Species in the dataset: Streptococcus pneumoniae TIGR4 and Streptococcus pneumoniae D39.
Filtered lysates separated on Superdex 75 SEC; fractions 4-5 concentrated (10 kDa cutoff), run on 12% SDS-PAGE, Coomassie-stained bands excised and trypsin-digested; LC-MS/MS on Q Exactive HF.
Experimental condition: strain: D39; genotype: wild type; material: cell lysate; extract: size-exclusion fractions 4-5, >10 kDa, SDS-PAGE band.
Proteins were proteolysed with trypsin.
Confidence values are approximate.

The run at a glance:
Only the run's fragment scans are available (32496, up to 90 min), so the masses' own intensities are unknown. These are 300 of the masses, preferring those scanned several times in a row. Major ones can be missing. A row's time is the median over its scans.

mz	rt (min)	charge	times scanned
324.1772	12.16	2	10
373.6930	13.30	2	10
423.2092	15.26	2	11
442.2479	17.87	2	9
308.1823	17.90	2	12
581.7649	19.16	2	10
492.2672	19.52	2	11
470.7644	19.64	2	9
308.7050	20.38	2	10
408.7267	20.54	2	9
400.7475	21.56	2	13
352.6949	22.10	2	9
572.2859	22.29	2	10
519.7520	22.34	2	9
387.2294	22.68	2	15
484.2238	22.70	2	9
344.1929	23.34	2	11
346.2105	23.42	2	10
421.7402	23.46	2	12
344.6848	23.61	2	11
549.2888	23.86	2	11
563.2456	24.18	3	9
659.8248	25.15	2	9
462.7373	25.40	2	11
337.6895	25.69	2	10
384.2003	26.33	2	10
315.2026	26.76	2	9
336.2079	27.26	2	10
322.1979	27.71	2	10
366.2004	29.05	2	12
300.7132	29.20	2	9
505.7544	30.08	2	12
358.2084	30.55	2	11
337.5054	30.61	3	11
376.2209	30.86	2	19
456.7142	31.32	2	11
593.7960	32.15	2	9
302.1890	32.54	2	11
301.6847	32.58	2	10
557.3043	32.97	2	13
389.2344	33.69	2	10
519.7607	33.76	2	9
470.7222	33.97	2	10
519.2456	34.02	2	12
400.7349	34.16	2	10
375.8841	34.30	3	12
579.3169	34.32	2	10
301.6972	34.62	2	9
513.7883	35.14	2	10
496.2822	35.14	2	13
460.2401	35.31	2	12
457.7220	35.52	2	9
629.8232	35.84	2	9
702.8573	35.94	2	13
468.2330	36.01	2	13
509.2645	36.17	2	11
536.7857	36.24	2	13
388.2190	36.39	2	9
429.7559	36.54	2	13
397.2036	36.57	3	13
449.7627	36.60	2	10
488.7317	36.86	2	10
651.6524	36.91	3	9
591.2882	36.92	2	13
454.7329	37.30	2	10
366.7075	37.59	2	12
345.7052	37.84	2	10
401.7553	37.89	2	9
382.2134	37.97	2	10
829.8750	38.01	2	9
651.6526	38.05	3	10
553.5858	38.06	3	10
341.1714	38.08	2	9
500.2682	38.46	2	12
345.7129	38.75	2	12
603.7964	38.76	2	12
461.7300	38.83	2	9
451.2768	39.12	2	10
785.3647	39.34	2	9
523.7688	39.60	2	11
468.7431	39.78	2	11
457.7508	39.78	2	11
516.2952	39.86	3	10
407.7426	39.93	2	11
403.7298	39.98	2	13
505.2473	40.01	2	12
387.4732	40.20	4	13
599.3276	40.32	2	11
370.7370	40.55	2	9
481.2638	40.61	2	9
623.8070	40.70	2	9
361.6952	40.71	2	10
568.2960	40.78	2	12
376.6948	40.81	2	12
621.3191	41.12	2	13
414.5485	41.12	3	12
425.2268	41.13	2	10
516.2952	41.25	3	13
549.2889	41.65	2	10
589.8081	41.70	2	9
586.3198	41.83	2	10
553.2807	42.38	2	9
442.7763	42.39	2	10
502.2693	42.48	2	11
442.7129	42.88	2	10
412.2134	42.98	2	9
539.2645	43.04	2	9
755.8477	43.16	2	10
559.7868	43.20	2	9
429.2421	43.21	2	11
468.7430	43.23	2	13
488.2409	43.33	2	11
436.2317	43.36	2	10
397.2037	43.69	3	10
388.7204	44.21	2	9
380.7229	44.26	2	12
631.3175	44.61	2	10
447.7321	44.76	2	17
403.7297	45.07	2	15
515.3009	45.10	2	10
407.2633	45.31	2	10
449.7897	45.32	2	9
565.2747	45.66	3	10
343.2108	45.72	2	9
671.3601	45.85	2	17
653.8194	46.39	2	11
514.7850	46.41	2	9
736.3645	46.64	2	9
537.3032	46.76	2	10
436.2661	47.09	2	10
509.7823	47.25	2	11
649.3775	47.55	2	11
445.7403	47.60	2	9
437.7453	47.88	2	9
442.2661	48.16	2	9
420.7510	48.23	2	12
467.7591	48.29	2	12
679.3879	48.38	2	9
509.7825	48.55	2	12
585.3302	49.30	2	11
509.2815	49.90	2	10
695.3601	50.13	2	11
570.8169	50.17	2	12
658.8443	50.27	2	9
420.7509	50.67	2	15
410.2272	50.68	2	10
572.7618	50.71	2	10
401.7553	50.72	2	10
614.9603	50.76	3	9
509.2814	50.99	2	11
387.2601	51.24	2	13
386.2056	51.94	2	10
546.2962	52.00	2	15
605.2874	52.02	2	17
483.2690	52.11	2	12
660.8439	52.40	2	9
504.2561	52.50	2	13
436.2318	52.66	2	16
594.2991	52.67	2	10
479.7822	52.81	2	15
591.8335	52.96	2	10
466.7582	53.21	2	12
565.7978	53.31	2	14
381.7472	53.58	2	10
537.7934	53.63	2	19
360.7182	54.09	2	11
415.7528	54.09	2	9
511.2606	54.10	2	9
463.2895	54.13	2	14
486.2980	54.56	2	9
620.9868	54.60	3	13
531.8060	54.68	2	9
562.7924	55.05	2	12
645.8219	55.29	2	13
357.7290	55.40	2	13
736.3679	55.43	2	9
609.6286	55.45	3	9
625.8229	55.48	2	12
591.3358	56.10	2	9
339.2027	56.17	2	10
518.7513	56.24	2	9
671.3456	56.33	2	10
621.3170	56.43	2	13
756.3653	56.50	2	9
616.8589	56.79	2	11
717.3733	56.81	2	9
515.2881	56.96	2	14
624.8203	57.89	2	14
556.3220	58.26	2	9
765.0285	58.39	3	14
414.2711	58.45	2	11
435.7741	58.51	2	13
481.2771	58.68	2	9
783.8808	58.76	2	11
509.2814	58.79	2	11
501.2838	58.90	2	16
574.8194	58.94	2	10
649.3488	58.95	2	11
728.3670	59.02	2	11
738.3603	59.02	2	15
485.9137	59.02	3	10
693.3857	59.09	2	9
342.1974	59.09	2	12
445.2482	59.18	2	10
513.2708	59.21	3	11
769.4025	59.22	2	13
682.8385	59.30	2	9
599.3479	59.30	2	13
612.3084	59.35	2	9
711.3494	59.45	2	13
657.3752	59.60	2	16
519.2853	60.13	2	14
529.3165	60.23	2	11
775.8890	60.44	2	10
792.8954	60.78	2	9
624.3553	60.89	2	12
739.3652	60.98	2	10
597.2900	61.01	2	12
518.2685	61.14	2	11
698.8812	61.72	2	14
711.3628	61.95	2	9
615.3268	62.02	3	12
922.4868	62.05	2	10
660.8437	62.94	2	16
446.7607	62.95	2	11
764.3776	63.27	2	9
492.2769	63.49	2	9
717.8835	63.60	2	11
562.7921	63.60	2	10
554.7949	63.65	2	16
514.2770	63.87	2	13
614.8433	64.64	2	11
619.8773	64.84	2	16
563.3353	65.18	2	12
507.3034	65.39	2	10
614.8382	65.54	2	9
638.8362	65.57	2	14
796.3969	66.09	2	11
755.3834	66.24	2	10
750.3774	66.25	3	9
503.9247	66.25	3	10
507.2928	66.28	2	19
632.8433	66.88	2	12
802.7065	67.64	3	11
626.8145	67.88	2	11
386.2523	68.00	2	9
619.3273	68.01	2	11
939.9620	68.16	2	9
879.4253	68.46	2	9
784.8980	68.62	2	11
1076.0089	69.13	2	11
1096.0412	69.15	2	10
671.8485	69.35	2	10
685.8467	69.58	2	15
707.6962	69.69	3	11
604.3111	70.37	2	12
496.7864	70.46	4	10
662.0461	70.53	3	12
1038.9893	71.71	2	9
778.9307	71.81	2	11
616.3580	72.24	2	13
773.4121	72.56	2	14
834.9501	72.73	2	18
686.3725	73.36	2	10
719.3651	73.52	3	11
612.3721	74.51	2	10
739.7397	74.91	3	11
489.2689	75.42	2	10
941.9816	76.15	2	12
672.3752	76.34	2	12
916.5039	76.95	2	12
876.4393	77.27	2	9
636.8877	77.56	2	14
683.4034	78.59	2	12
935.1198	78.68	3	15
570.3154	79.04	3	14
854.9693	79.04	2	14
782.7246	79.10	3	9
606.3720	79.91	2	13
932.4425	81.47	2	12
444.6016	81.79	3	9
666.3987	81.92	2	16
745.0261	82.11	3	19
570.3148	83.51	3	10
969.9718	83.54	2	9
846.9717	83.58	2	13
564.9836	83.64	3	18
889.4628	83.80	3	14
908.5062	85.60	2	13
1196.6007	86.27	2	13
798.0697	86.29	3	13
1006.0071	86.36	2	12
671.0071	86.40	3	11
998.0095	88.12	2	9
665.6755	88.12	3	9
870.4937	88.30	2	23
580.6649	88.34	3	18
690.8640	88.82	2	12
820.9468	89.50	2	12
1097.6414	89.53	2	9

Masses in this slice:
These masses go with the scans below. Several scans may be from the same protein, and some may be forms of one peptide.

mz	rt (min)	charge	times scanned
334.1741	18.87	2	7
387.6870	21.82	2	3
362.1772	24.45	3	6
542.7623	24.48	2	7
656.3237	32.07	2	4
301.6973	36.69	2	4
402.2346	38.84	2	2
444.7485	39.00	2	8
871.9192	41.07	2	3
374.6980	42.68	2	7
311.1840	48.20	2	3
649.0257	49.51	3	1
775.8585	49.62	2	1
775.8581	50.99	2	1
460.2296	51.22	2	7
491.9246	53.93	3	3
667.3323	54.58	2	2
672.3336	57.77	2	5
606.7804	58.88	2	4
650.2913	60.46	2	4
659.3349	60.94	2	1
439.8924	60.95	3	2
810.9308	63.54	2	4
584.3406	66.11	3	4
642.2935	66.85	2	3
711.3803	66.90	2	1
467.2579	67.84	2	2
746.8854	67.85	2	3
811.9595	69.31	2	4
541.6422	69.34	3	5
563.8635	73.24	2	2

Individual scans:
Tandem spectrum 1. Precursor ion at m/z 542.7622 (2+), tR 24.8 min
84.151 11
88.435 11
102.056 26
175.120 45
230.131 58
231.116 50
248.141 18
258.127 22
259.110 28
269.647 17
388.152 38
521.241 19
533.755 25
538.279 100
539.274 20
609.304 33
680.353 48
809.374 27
Matched peaks:
imm. E 102.056
y1 175.120
a2 248.141
b2-H2O 258.127
b2-NH3 259.110
y4^2 269.647
b3-NH3 388.152
y4-NH3 521.241
precursor-H2O^2 533.755
y4 538.279
y5 609.304
y6 680.353
Peptide call: QFEAAPHER, firm, 99%

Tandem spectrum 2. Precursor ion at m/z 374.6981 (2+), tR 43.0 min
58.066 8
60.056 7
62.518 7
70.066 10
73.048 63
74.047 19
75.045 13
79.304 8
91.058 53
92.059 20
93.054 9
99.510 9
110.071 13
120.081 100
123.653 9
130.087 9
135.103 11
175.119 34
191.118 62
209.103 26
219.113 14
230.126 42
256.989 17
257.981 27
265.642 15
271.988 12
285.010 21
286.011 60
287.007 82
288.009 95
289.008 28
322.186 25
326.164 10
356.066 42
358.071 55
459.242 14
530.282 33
Matched peaks: none made
Peptide call: no peptide assigned

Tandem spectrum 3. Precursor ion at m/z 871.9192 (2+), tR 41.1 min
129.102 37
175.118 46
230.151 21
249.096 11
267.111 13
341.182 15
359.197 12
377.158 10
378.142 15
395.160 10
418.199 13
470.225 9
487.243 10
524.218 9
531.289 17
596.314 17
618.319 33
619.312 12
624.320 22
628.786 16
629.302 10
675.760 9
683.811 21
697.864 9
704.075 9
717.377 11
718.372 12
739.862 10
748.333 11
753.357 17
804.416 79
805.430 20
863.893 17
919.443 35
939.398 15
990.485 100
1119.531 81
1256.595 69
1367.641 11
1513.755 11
Matched peaks:
y1 175.118
b2 230.151
internal-HE-H2O 249.096
internal-HE 267.111
b3-H2O 341.182
b3 359.197
y3 418.199
b4-NH3 470.225
b4 487.243
y4 531.289
a5 596.314
y5 618.319
b5 624.320
y11^2 628.786
y12-H2O^2 683.811
y6 717.377
y13-H2O^2 748.333
b6 753.357
y7 804.416
y8 919.443
y9 990.485
y10 1119.531
y11 1256.595
y12-NH3 1367.641
Peptide call: TKEQHEADSVSLQDR, firm, 99%

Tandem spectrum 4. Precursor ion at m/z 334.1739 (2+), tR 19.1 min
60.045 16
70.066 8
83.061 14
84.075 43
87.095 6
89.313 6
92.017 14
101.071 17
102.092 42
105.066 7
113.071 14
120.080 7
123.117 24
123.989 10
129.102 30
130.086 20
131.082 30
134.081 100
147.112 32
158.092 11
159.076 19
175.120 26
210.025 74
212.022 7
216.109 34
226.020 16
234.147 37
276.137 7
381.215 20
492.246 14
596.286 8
Matched peaks: none made
Peptide call: no reliable match

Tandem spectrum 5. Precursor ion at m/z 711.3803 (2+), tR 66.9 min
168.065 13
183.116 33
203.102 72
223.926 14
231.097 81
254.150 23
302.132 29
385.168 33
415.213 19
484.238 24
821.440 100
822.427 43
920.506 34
Matched peaks:
a2 203.102
b2 231.097
b3 302.132
b4-H2O 385.168
b5-H2O 484.238
y7 821.440
y8 920.506
Peptide call: TEATVVPFSTLEK, good, 90%

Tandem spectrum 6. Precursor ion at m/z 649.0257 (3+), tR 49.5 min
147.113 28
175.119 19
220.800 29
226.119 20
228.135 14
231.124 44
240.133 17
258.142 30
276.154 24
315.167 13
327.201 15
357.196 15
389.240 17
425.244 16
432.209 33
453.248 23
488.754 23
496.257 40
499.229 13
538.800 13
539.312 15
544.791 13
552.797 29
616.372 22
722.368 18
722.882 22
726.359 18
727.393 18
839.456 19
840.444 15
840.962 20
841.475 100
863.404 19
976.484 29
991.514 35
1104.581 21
Matched peaks:
y1 147.113
internal-PQ 226.119
internal-GGI 228.135
y2-H2O 258.142
y2 276.154
y3 389.240
b8^2 496.257
b9^2 552.797
y6 616.372
b13^2 722.368
y7-NH3 727.393
y15^2 840.444
y8 841.475
b8 991.514
b9 1104.581
Peptide call: KHQRPTNELPQGGIIEK, firm, 99%

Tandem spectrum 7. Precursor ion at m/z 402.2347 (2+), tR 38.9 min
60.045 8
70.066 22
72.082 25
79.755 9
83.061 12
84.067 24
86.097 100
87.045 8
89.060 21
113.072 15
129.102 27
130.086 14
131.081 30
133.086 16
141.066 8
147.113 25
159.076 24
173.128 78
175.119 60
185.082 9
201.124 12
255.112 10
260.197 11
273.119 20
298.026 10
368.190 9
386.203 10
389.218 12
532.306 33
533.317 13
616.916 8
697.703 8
Matched peaks:
imm. S 60.045
imm. L/I 86.097
y1-H2O 129.102
y1-NH3 130.086
a2 131.081
b2-H2O 141.066
y1 147.113
b2 159.076
y2 260.197
internal-GNT 273.119
internal-LGNT 386.203
y5 532.306
Peptide call: ASLGNTLK, fair, 80% or other, speculative, 20%

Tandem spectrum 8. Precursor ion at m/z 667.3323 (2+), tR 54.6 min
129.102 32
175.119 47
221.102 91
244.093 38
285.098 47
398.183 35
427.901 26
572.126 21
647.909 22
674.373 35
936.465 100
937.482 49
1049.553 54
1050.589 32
Matched peaks:
y1 175.119
b2-CH4SO 221.102
b2 285.098
b3 398.183
y5 674.373
y7 936.465
y8 1049.553
Peptide call: M(ox)HIFDELKER, good, 90%

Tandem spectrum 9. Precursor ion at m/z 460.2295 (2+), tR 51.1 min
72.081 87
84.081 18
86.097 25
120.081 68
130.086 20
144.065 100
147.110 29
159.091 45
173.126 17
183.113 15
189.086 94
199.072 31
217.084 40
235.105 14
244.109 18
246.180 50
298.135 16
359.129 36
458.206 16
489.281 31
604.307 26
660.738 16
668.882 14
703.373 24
Matched peaks:
imm. V 72.081
imm. K-NH3 84.081
y1-NH3 130.086
y1 147.110
imm. W 159.091
a2 189.086
b2-H2O 199.072
b2 217.084
internal-GW 244.109
y2 246.180
b3-H2O 298.135
y4 489.281
y5 604.307
y6 703.373
Peptide call: DTVDGWVK, firm, 99%

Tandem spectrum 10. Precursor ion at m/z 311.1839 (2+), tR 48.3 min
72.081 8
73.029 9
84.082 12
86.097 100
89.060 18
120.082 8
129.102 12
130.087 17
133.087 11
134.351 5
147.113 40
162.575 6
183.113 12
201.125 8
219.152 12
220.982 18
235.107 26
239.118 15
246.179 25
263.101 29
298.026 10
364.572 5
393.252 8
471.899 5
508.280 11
Matched peaks: none made
Peptide call: unknown

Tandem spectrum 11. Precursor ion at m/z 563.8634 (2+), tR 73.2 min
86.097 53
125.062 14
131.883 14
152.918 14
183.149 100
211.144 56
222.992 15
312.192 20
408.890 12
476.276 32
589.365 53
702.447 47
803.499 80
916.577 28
Matched peaks:
imm. L/I 86.097
a2 183.149
b2 211.144
internal-PLT 312.192
y4 476.276
y5 589.365
y6 702.447
y7 803.499
y8 916.577
Peptide call: LPLTLITVTR, firm, 99%

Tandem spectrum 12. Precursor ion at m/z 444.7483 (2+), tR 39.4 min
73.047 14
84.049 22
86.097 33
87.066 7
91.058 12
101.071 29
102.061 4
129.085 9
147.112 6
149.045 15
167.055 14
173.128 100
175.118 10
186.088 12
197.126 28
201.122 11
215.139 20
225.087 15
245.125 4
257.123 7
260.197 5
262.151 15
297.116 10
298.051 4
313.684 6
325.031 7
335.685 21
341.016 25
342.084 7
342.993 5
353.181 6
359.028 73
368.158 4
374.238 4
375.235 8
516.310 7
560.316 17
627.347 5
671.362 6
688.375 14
Matched peaks:
imm. L/I 86.097
imm. Q 101.071
a2 173.128
y1 175.118
b2 201.122
y2-NH3 245.125
y2 262.151
y6-H2O^2 335.685
y3 375.235
y5 560.316
b6 627.347
y6 688.375
Peptide call: SIQGQLSR, firm, 99%

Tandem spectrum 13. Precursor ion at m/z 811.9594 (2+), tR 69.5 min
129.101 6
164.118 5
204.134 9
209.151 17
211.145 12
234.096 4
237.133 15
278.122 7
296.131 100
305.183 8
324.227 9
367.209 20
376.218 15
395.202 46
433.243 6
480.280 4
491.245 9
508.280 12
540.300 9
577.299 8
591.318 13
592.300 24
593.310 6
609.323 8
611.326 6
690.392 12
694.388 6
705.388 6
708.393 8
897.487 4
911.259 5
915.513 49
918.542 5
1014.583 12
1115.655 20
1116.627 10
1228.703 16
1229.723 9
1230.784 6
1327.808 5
Matched peaks:
y1-H2O 129.101
y2 204.134
internal-PL 211.145
internal-HV 237.133
b3-H2O 278.122
b3 296.131
y3 305.183
internal-PLI 324.227
a4 367.209
y4 376.218
b4 395.202
y5 491.245
b5 508.280
internal-PLITD 540.300
b6-H2O 591.318
y6 592.300
b7-H2O 690.392
y7 705.388
b7 708.393
y9-H2O 897.487
y9 915.513
b9 918.542
y10 1014.583
y12 1228.703
y13 1327.808
Peptide call: TGHVITVPLITDATGK, firm, 99%

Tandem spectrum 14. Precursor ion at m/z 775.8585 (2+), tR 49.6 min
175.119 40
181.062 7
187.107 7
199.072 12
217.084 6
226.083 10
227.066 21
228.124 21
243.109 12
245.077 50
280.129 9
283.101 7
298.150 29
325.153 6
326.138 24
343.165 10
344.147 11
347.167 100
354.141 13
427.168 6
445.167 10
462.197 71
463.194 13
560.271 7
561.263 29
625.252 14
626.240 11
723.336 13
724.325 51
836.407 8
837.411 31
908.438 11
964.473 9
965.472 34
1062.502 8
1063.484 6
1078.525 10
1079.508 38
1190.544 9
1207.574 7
Matched peaks:
y1 175.119
a2 217.084
b2-H2O 227.066
internal-QN 243.109
b2 245.077
b3-H2O 326.138
b3 344.147
y3 347.167
y4-NH3 445.167
y4 462.197
y5 561.263
b6-H2O 625.252
b6-NH3 626.240
y6 724.325
y7 837.411
y8 908.438
y9 965.472
y10-NH3 1062.502
y10 1079.508
y11-NH3 1190.544
y11 1207.574
Peptide call: EDVQNGAIYVN(deam)GDR, firm, 99%

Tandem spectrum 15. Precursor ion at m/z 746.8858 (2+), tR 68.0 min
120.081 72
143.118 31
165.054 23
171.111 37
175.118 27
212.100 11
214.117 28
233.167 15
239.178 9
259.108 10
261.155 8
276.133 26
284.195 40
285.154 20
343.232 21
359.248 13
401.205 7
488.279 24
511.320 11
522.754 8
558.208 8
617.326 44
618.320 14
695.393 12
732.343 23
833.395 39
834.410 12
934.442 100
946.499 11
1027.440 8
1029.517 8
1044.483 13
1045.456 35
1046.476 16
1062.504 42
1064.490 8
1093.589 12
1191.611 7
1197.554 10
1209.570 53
Matched peaks:
imm. F 120.081
a2 143.118
b2 171.111
y1 175.118
internal-FQ 276.133
b3 284.195
y4 488.279
y9-H2O^2 522.754
y5 617.326
y6 732.343
y7 833.395
y8 934.442
y9-H2O 1044.483
y9 1062.504
y10 1209.570
Peptide call: GLIFQTTDEEALR, firm, 99%

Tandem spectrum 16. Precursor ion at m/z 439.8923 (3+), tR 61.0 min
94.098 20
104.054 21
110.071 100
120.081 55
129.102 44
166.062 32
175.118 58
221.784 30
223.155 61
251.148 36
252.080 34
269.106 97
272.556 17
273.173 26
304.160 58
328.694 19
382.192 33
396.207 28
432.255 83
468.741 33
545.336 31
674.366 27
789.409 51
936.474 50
Relative to scan 8, this peptide measures about 15.99 Da lighter. Shared peaks include that scan's y1 and y7. Moved by the same mass: that scan's b2 to 269.106, b3 to 382.192.
Matched peaks:
imm. M 104.054
imm. H 110.071
imm. F 120.081
y1 175.118
internal-HI-CO 223.155
internal-HI 251.148
b2 269.106
y4^2 273.173
y2 304.160
b3 382.192
y3 432.255
y7^2 468.741
y4 545.336
y6 789.409
y7 936.474
Peptide call: MHIFDELKER, firm, 99%

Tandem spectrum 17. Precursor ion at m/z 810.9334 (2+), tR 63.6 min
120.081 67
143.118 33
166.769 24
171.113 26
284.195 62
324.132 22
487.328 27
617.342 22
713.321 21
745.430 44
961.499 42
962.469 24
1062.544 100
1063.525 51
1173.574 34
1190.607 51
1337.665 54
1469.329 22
Relative to scan 15, this peptide measures about 128.10 Da heavier. Recurring here: that scan's b2 and b3. Shifted by that mass: that scan's y5 to 745.430 (y6 here), y7 to 961.499 (y8 here), y8 to 1062.544 (y9 here), y9 to 1190.607 (y10 here), y10 to 1337.665 (y11 here).
Matched peaks:
imm. F 120.081
a2 143.118
b2 171.113
b3 284.195
y4 487.328
y6 745.430
y8 961.499
y9 1062.544
y10-NH3 1173.574
y10 1190.607
y11 1337.665
Peptide call: GLIFQTTDEEALRK, firm, 99%

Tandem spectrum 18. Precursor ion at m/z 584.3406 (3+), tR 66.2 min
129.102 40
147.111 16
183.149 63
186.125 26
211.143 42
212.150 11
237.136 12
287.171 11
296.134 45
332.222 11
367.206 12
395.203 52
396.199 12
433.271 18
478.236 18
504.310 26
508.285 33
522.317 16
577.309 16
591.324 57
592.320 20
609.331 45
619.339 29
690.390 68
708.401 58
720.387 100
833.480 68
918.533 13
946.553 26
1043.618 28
Against scan 13, the neutral mass is about 128.10 Da heavier. Shared peaks include that scan's b3, b4, b5, b7 and b9. Moved by the same mass: that scan's y3 to 433.271 (y4 here), y4 to 504.310 (y5 here), y5 to 619.339 (y6 here), y6 to 720.387 (y7 here), y7 to 833.480 (y8 here).
Matched peaks:
y1-H2O 129.102
y1 147.111
internal-PL-CO 183.149
internal-GK 186.125
internal-PL 211.143
internal-HV 237.136
internal-TGK 287.171
b3 296.134
a4 367.206
b4 395.203
y4 433.271
y5 504.310
b5 508.285
y10^2 522.317
b6-H2O 591.324
b6 609.331
y6 619.339
b7-H2O 690.390
b7 708.401
y7 720.387
y8 833.480
b9 918.533
y9 946.553
y10 1043.618
Peptide call: TGHVITVPLITDATGKK, firm, 99%

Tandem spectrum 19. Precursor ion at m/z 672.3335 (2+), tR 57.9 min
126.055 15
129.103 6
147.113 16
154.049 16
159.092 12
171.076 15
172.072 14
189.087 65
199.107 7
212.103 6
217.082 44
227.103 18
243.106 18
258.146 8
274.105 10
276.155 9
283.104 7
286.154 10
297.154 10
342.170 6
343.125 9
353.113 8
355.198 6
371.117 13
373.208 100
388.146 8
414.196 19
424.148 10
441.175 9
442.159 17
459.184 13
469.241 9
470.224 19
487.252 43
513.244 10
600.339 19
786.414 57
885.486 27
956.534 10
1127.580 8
Matched peaks:
y1-H2O 129.103
y1 147.113
imm. W 159.092
internal-GN 172.072
a2 189.087
internal-PE-CO 199.107
internal-NP 212.103
b2 217.082
internal-PE 227.103
y2-H2O 258.146
b3 274.105
y2 276.155
internal-VW 286.154
y3-H2O 355.198
b4-NH3 371.117
y3 373.208
b4 388.146
b5-H2O 441.175
b5-NH3 442.159
b5 459.184
y4-H2O 469.241
y4-NH3 470.224
y4 487.252
y5 600.339
y6 786.414
y7 885.486
y10 1127.580
Peptide call: SEGNAVWLNPEK, firm, 99%

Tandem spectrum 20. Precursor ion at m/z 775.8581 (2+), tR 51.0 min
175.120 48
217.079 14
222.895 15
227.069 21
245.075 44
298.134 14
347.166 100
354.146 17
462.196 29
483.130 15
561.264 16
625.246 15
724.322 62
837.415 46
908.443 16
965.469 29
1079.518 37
Same precursor as scan 14. Recurring here: that scan's y3, y4, y5, y6, y7, y8, y9 and y10.
Matched peaks:
y1 175.120
a2 217.079
b2-H2O 227.069
b2 245.075
y3 347.166
y4 462.196
y5 561.264
b6-H2O 625.246
y6 724.322
y7 837.415
y8 908.443
y9 965.469
y10 1079.518
Peptide call: EDVQNGAIYVN(deam)GDR, firm, 99%

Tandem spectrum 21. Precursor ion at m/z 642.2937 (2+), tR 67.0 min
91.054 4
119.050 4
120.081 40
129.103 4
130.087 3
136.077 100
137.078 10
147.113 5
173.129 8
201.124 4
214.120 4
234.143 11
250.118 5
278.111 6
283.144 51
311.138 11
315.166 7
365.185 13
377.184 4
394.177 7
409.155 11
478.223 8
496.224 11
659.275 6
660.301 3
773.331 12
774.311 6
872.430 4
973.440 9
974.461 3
Matched peaks:
imm. F 120.081
y1-H2O 129.103
y1-NH3 130.087
imm. Y 136.077
imm. Y iso1 137.078
y1 147.113
internal-TV-CO 173.129
internal-TV 201.124
internal-VN 214.120
y2 234.143
internal-NY-CO 250.118
internal-NY 278.111
a2 283.144
b2 311.138
internal-TVN 315.166
y3 365.185
b3-H2O 394.177
internal-NYM 409.155
y4 496.224
y6 773.331
y8 973.440
Peptide call: YFTVNYMMSK, firm, 99%

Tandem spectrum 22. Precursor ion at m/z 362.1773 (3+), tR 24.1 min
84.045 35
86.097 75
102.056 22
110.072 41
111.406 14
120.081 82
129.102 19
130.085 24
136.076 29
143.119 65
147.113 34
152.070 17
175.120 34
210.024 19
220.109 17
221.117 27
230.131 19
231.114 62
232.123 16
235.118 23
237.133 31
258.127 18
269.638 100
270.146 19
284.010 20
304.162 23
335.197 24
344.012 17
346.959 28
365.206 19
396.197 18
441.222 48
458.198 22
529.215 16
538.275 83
Matched peaks:
imm. E-H2O 84.045
imm. E 102.056
imm. H 110.072
imm. F 120.081
y1 175.120
y3^2 221.117
internal-PH 235.118
b2-H2O 258.127
y4^2 269.638
y2 304.162
y7-H2O^2 396.197
y3 441.222
y4 538.275
Peptide call: QFEAAPHER, firm, 99%

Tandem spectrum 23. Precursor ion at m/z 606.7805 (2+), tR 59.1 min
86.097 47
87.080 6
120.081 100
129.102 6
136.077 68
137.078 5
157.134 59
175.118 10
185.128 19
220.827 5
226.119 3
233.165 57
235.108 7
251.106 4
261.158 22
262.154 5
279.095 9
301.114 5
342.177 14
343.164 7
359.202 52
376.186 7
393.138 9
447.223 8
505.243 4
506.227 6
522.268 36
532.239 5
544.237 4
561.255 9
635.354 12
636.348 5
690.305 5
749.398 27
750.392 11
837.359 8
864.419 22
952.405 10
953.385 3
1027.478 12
Matched peaks:
imm. L/I 86.097
imm. F 120.081
y1-H2O 129.102
a2 233.165
b2 261.158
internal-ENG 301.114
b3 376.186
y4 447.223
b4-H2O 505.243
y5-NH3 544.237
y5 561.255
y6 690.305
y7 837.359
b8 952.405
Peptide call: FLDFENGENK, firm, 99%
Apparently also in the isolation window: ALYDNLYPSR, charge 2, m/z 606.31; its peaks: y1 175.118, b2 185.128, y3 359.202, y4 522.268, y5 635.354, y6 749.398, y7 864.419, y8 1027.478

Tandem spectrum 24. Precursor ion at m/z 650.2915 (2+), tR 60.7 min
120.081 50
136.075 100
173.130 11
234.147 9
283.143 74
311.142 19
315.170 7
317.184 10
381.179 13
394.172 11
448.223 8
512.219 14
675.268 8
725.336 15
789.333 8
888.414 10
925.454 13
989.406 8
Against scan 21, the neutral mass is about 16.00 Da heavier. Recurring here: that scan's b2 and y2. Shifted by that mass: scan 21's y3 to 381.179, y4 to 512.219, y6 to 789.333.
Matched peaks:
imm. F 120.081
imm. Y 136.075
y2 234.147
a2 283.143
b2 311.142
internal-TVN 315.170
y3-CH4SO 317.184
y3 381.179
y4-CH4SO 448.223
y4 512.219
y6-CH4SO 725.336
y6 789.333
y8-CH4SO 925.454
Peptide call: YFTVNYMM(ox)SK, good, 90% or YFTVNYM(ox)MSK, speculative, 10%

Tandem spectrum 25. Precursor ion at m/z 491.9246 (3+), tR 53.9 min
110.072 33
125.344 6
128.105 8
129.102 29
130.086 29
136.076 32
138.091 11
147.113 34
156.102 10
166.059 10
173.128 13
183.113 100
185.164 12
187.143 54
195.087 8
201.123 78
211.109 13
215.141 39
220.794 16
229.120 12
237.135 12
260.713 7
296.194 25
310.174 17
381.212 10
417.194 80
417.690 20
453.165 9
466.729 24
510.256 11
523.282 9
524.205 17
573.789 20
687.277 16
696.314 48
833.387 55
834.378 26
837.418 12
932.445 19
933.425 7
Matched peaks:
imm. H 110.072
y1-H2O 129.102
y1-NH3 130.086
imm. Y 136.076
y1 147.113
internal-HG 195.087
a2 201.123
b2-H2O 211.109
b2 229.120
internal-VH 237.135
y2 310.174
y3 381.212
y7^2 417.194
y8^2 466.729
y4 510.256
y10^2 573.789
y6 696.314
y7 833.387
y8 932.445
Peptide call: EVVTLVHGEEAYK, firm, 99%

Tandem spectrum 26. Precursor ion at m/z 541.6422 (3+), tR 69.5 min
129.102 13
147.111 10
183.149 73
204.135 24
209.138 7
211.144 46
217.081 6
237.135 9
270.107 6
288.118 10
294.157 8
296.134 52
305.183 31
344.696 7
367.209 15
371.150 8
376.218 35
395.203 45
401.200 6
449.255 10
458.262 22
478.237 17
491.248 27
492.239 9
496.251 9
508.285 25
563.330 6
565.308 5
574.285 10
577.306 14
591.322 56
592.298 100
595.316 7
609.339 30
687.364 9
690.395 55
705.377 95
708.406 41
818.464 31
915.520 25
Same neutral mass as scan 13, at another charge and at about the same time. Recurring here: scan 13's b7, y2, y3, y4, y5, y6, y7 and y9.
Matched peaks:
y1-H2O 129.102
y1 147.111
internal-PL-CO 183.149
y2 204.135
internal-HV-CO 209.138
internal-PL 211.144
internal-TD 217.081
internal-HV 237.135
internal-TDA-H2O 270.107
internal-TDA 288.118
internal-GHV 294.157
b3 296.134
y3 305.183
a4 367.209
y4 376.218
b4 395.203
y9-H2O^2 449.255
y9^2 458.262
y5 491.248
b5 508.285
y6-H2O 574.285
b6-H2O 591.322
y6 592.298
b6 609.339
y7-H2O 687.364
b7-H2O 690.395
y7 705.377
b7 708.406
y8 818.464
y9 915.520
Peptide call: TGHVITVPLITDATGK, firm, 99%

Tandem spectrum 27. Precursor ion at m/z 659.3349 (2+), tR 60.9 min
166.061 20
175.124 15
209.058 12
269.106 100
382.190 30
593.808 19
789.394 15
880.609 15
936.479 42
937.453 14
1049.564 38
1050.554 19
The same neutral mass as scan 16, at another charge and at about the same time. The peaks in common include that scan's b2, b3, y6 and y7.
Matched peaks:
b2 269.106
b3 382.190
y9^2 593.808
y6 789.394
y7 936.479
y8 1049.564
Peptide call: MHIFDELKER, good, 90%

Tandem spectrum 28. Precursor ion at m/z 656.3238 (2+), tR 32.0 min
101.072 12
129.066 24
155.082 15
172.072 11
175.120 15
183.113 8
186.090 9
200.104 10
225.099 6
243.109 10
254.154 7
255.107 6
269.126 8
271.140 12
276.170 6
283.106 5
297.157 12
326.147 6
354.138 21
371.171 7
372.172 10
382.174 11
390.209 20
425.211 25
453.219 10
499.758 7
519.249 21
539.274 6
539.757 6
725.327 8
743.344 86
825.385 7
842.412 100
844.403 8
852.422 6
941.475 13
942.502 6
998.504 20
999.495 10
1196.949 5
Matched peaks:
a2 101.072
b2 129.066
internal-NG 172.072
y1 175.120
b3 200.104
internal-SH 225.099
internal-ANG 243.109
internal-NGV 271.140
y2 276.170
b5-NH3 354.138
b5 371.171
y6^2 372.172
y3 390.209
y9^2 499.758
y4 519.249
y6-H2O 725.327
y6 743.344
y7-NH3 825.385
y7 842.412
y8 941.475
y9 998.504
Peptide call: GAANGVVSHENTR, firm, 99%

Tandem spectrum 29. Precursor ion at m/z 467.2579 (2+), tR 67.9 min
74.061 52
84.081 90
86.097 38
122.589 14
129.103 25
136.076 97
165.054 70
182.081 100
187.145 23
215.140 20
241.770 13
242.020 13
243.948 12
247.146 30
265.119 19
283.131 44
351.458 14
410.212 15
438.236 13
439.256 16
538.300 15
Matched peaks:
imm. T 74.061
imm. K-NH3 84.081
imm. L/I 86.097
imm. Y 136.076
y1 182.081
internal-LT-CO 187.145
internal-LT 215.140
internal-FV 247.146
y2-H2O 265.119
y2 283.131
b4 538.300
Peptide call: KYFVLTY, firm, 98%

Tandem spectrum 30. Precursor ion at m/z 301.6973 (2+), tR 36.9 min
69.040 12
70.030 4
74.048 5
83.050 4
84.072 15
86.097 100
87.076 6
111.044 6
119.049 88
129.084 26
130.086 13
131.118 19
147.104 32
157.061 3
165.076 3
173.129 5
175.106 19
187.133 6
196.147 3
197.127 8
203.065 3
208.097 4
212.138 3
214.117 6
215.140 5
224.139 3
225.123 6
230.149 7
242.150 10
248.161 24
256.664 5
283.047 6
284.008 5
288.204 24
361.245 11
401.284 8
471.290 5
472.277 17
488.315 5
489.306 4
Matched peaks: none made
Peptide call: no reliable match

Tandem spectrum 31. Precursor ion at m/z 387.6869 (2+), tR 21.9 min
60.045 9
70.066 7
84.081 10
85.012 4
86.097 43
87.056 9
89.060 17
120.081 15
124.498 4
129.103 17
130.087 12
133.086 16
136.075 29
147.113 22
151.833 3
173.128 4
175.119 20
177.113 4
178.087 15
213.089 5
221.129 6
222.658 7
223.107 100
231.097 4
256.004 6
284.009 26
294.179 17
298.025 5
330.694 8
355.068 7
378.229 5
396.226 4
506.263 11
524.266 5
Matched peaks: none made
Peptide call: unassigned

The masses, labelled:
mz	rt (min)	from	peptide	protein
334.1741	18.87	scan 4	unassigned	-
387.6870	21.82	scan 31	unassigned	-
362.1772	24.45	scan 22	QFEAAPHER	tyrS
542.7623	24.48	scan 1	QFEAAPHER	tyrS
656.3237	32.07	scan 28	GAANGVVSHENTR	Stress response regulator gls24 homolog (A0A0H2ZNN3)
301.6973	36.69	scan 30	unassigned	-
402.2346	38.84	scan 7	ASLGNTLK (uncertain)	cps2G, if the peptide is right
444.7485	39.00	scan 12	SIQGQLSR	tyrS
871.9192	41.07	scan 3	TKEQHEADSVSLQDR	Stress response regulator gls24 homolog (A0A0H2ZNN3)
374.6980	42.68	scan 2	unassigned	-
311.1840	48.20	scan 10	unassigned	-
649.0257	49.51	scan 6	KHQRPTNELPQGGIIEK	rplX
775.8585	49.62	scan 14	EDVQNGAIYVN(deam)GDR	tyrS
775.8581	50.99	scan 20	EDVQNGAIYVN(deam)GDR	tyrS
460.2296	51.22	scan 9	DTVDGWVK	tyrS
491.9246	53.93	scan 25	EVVTLVHGEEAYK	tyrS
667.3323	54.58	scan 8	M(ox)HIFDELKER	tyrS
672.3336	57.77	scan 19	SEGNAVWLNPEK	tyrS
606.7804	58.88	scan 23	FLDFENGENK	tyrS
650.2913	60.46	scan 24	YFTVNYMM(ox)SK (site uncertain)	tyrS
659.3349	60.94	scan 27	MHIFDELKER	tyrS
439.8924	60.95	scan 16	MHIFDELKER	tyrS
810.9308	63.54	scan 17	GLIFQTTDEEALRK	tyrS
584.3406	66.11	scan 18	TGHVITVPLITDATGKK	tyrS
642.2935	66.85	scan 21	YFTVNYMMSK	tyrS
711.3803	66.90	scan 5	TEATVVPFSTLEK	murD
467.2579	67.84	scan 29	KYFVLTY	tyrS
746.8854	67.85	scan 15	GLIFQTTDEEALR	tyrS
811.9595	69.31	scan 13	TGHVITVPLITDATGK	tyrS
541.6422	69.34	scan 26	TGHVITVPLITDATGK	tyrS
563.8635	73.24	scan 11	LPLTLITVTR	cps2G

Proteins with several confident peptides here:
- Scans 1, 8, 9, 12, 13, 14, 15, 16, 17, 18, 19, 20, 21, 22, 23, 24, 25, 26, 27 and 29: 14 peptides of Tyrosine--tRNA ligase (tyrS, Q04I74). These scans cover residues 1-24, 92-117, 142-151, 213-229, 233-244, 283-291, 300-312, 372-385 and 412-418 of its 418 residues.
- Scans 3 and 28: 2 peptides of Stress response regulator gls24 homolog (SPD_1590, A0A0H2ZNN3). These scans cover residues 131-145 and 188-200 of its 202 residues.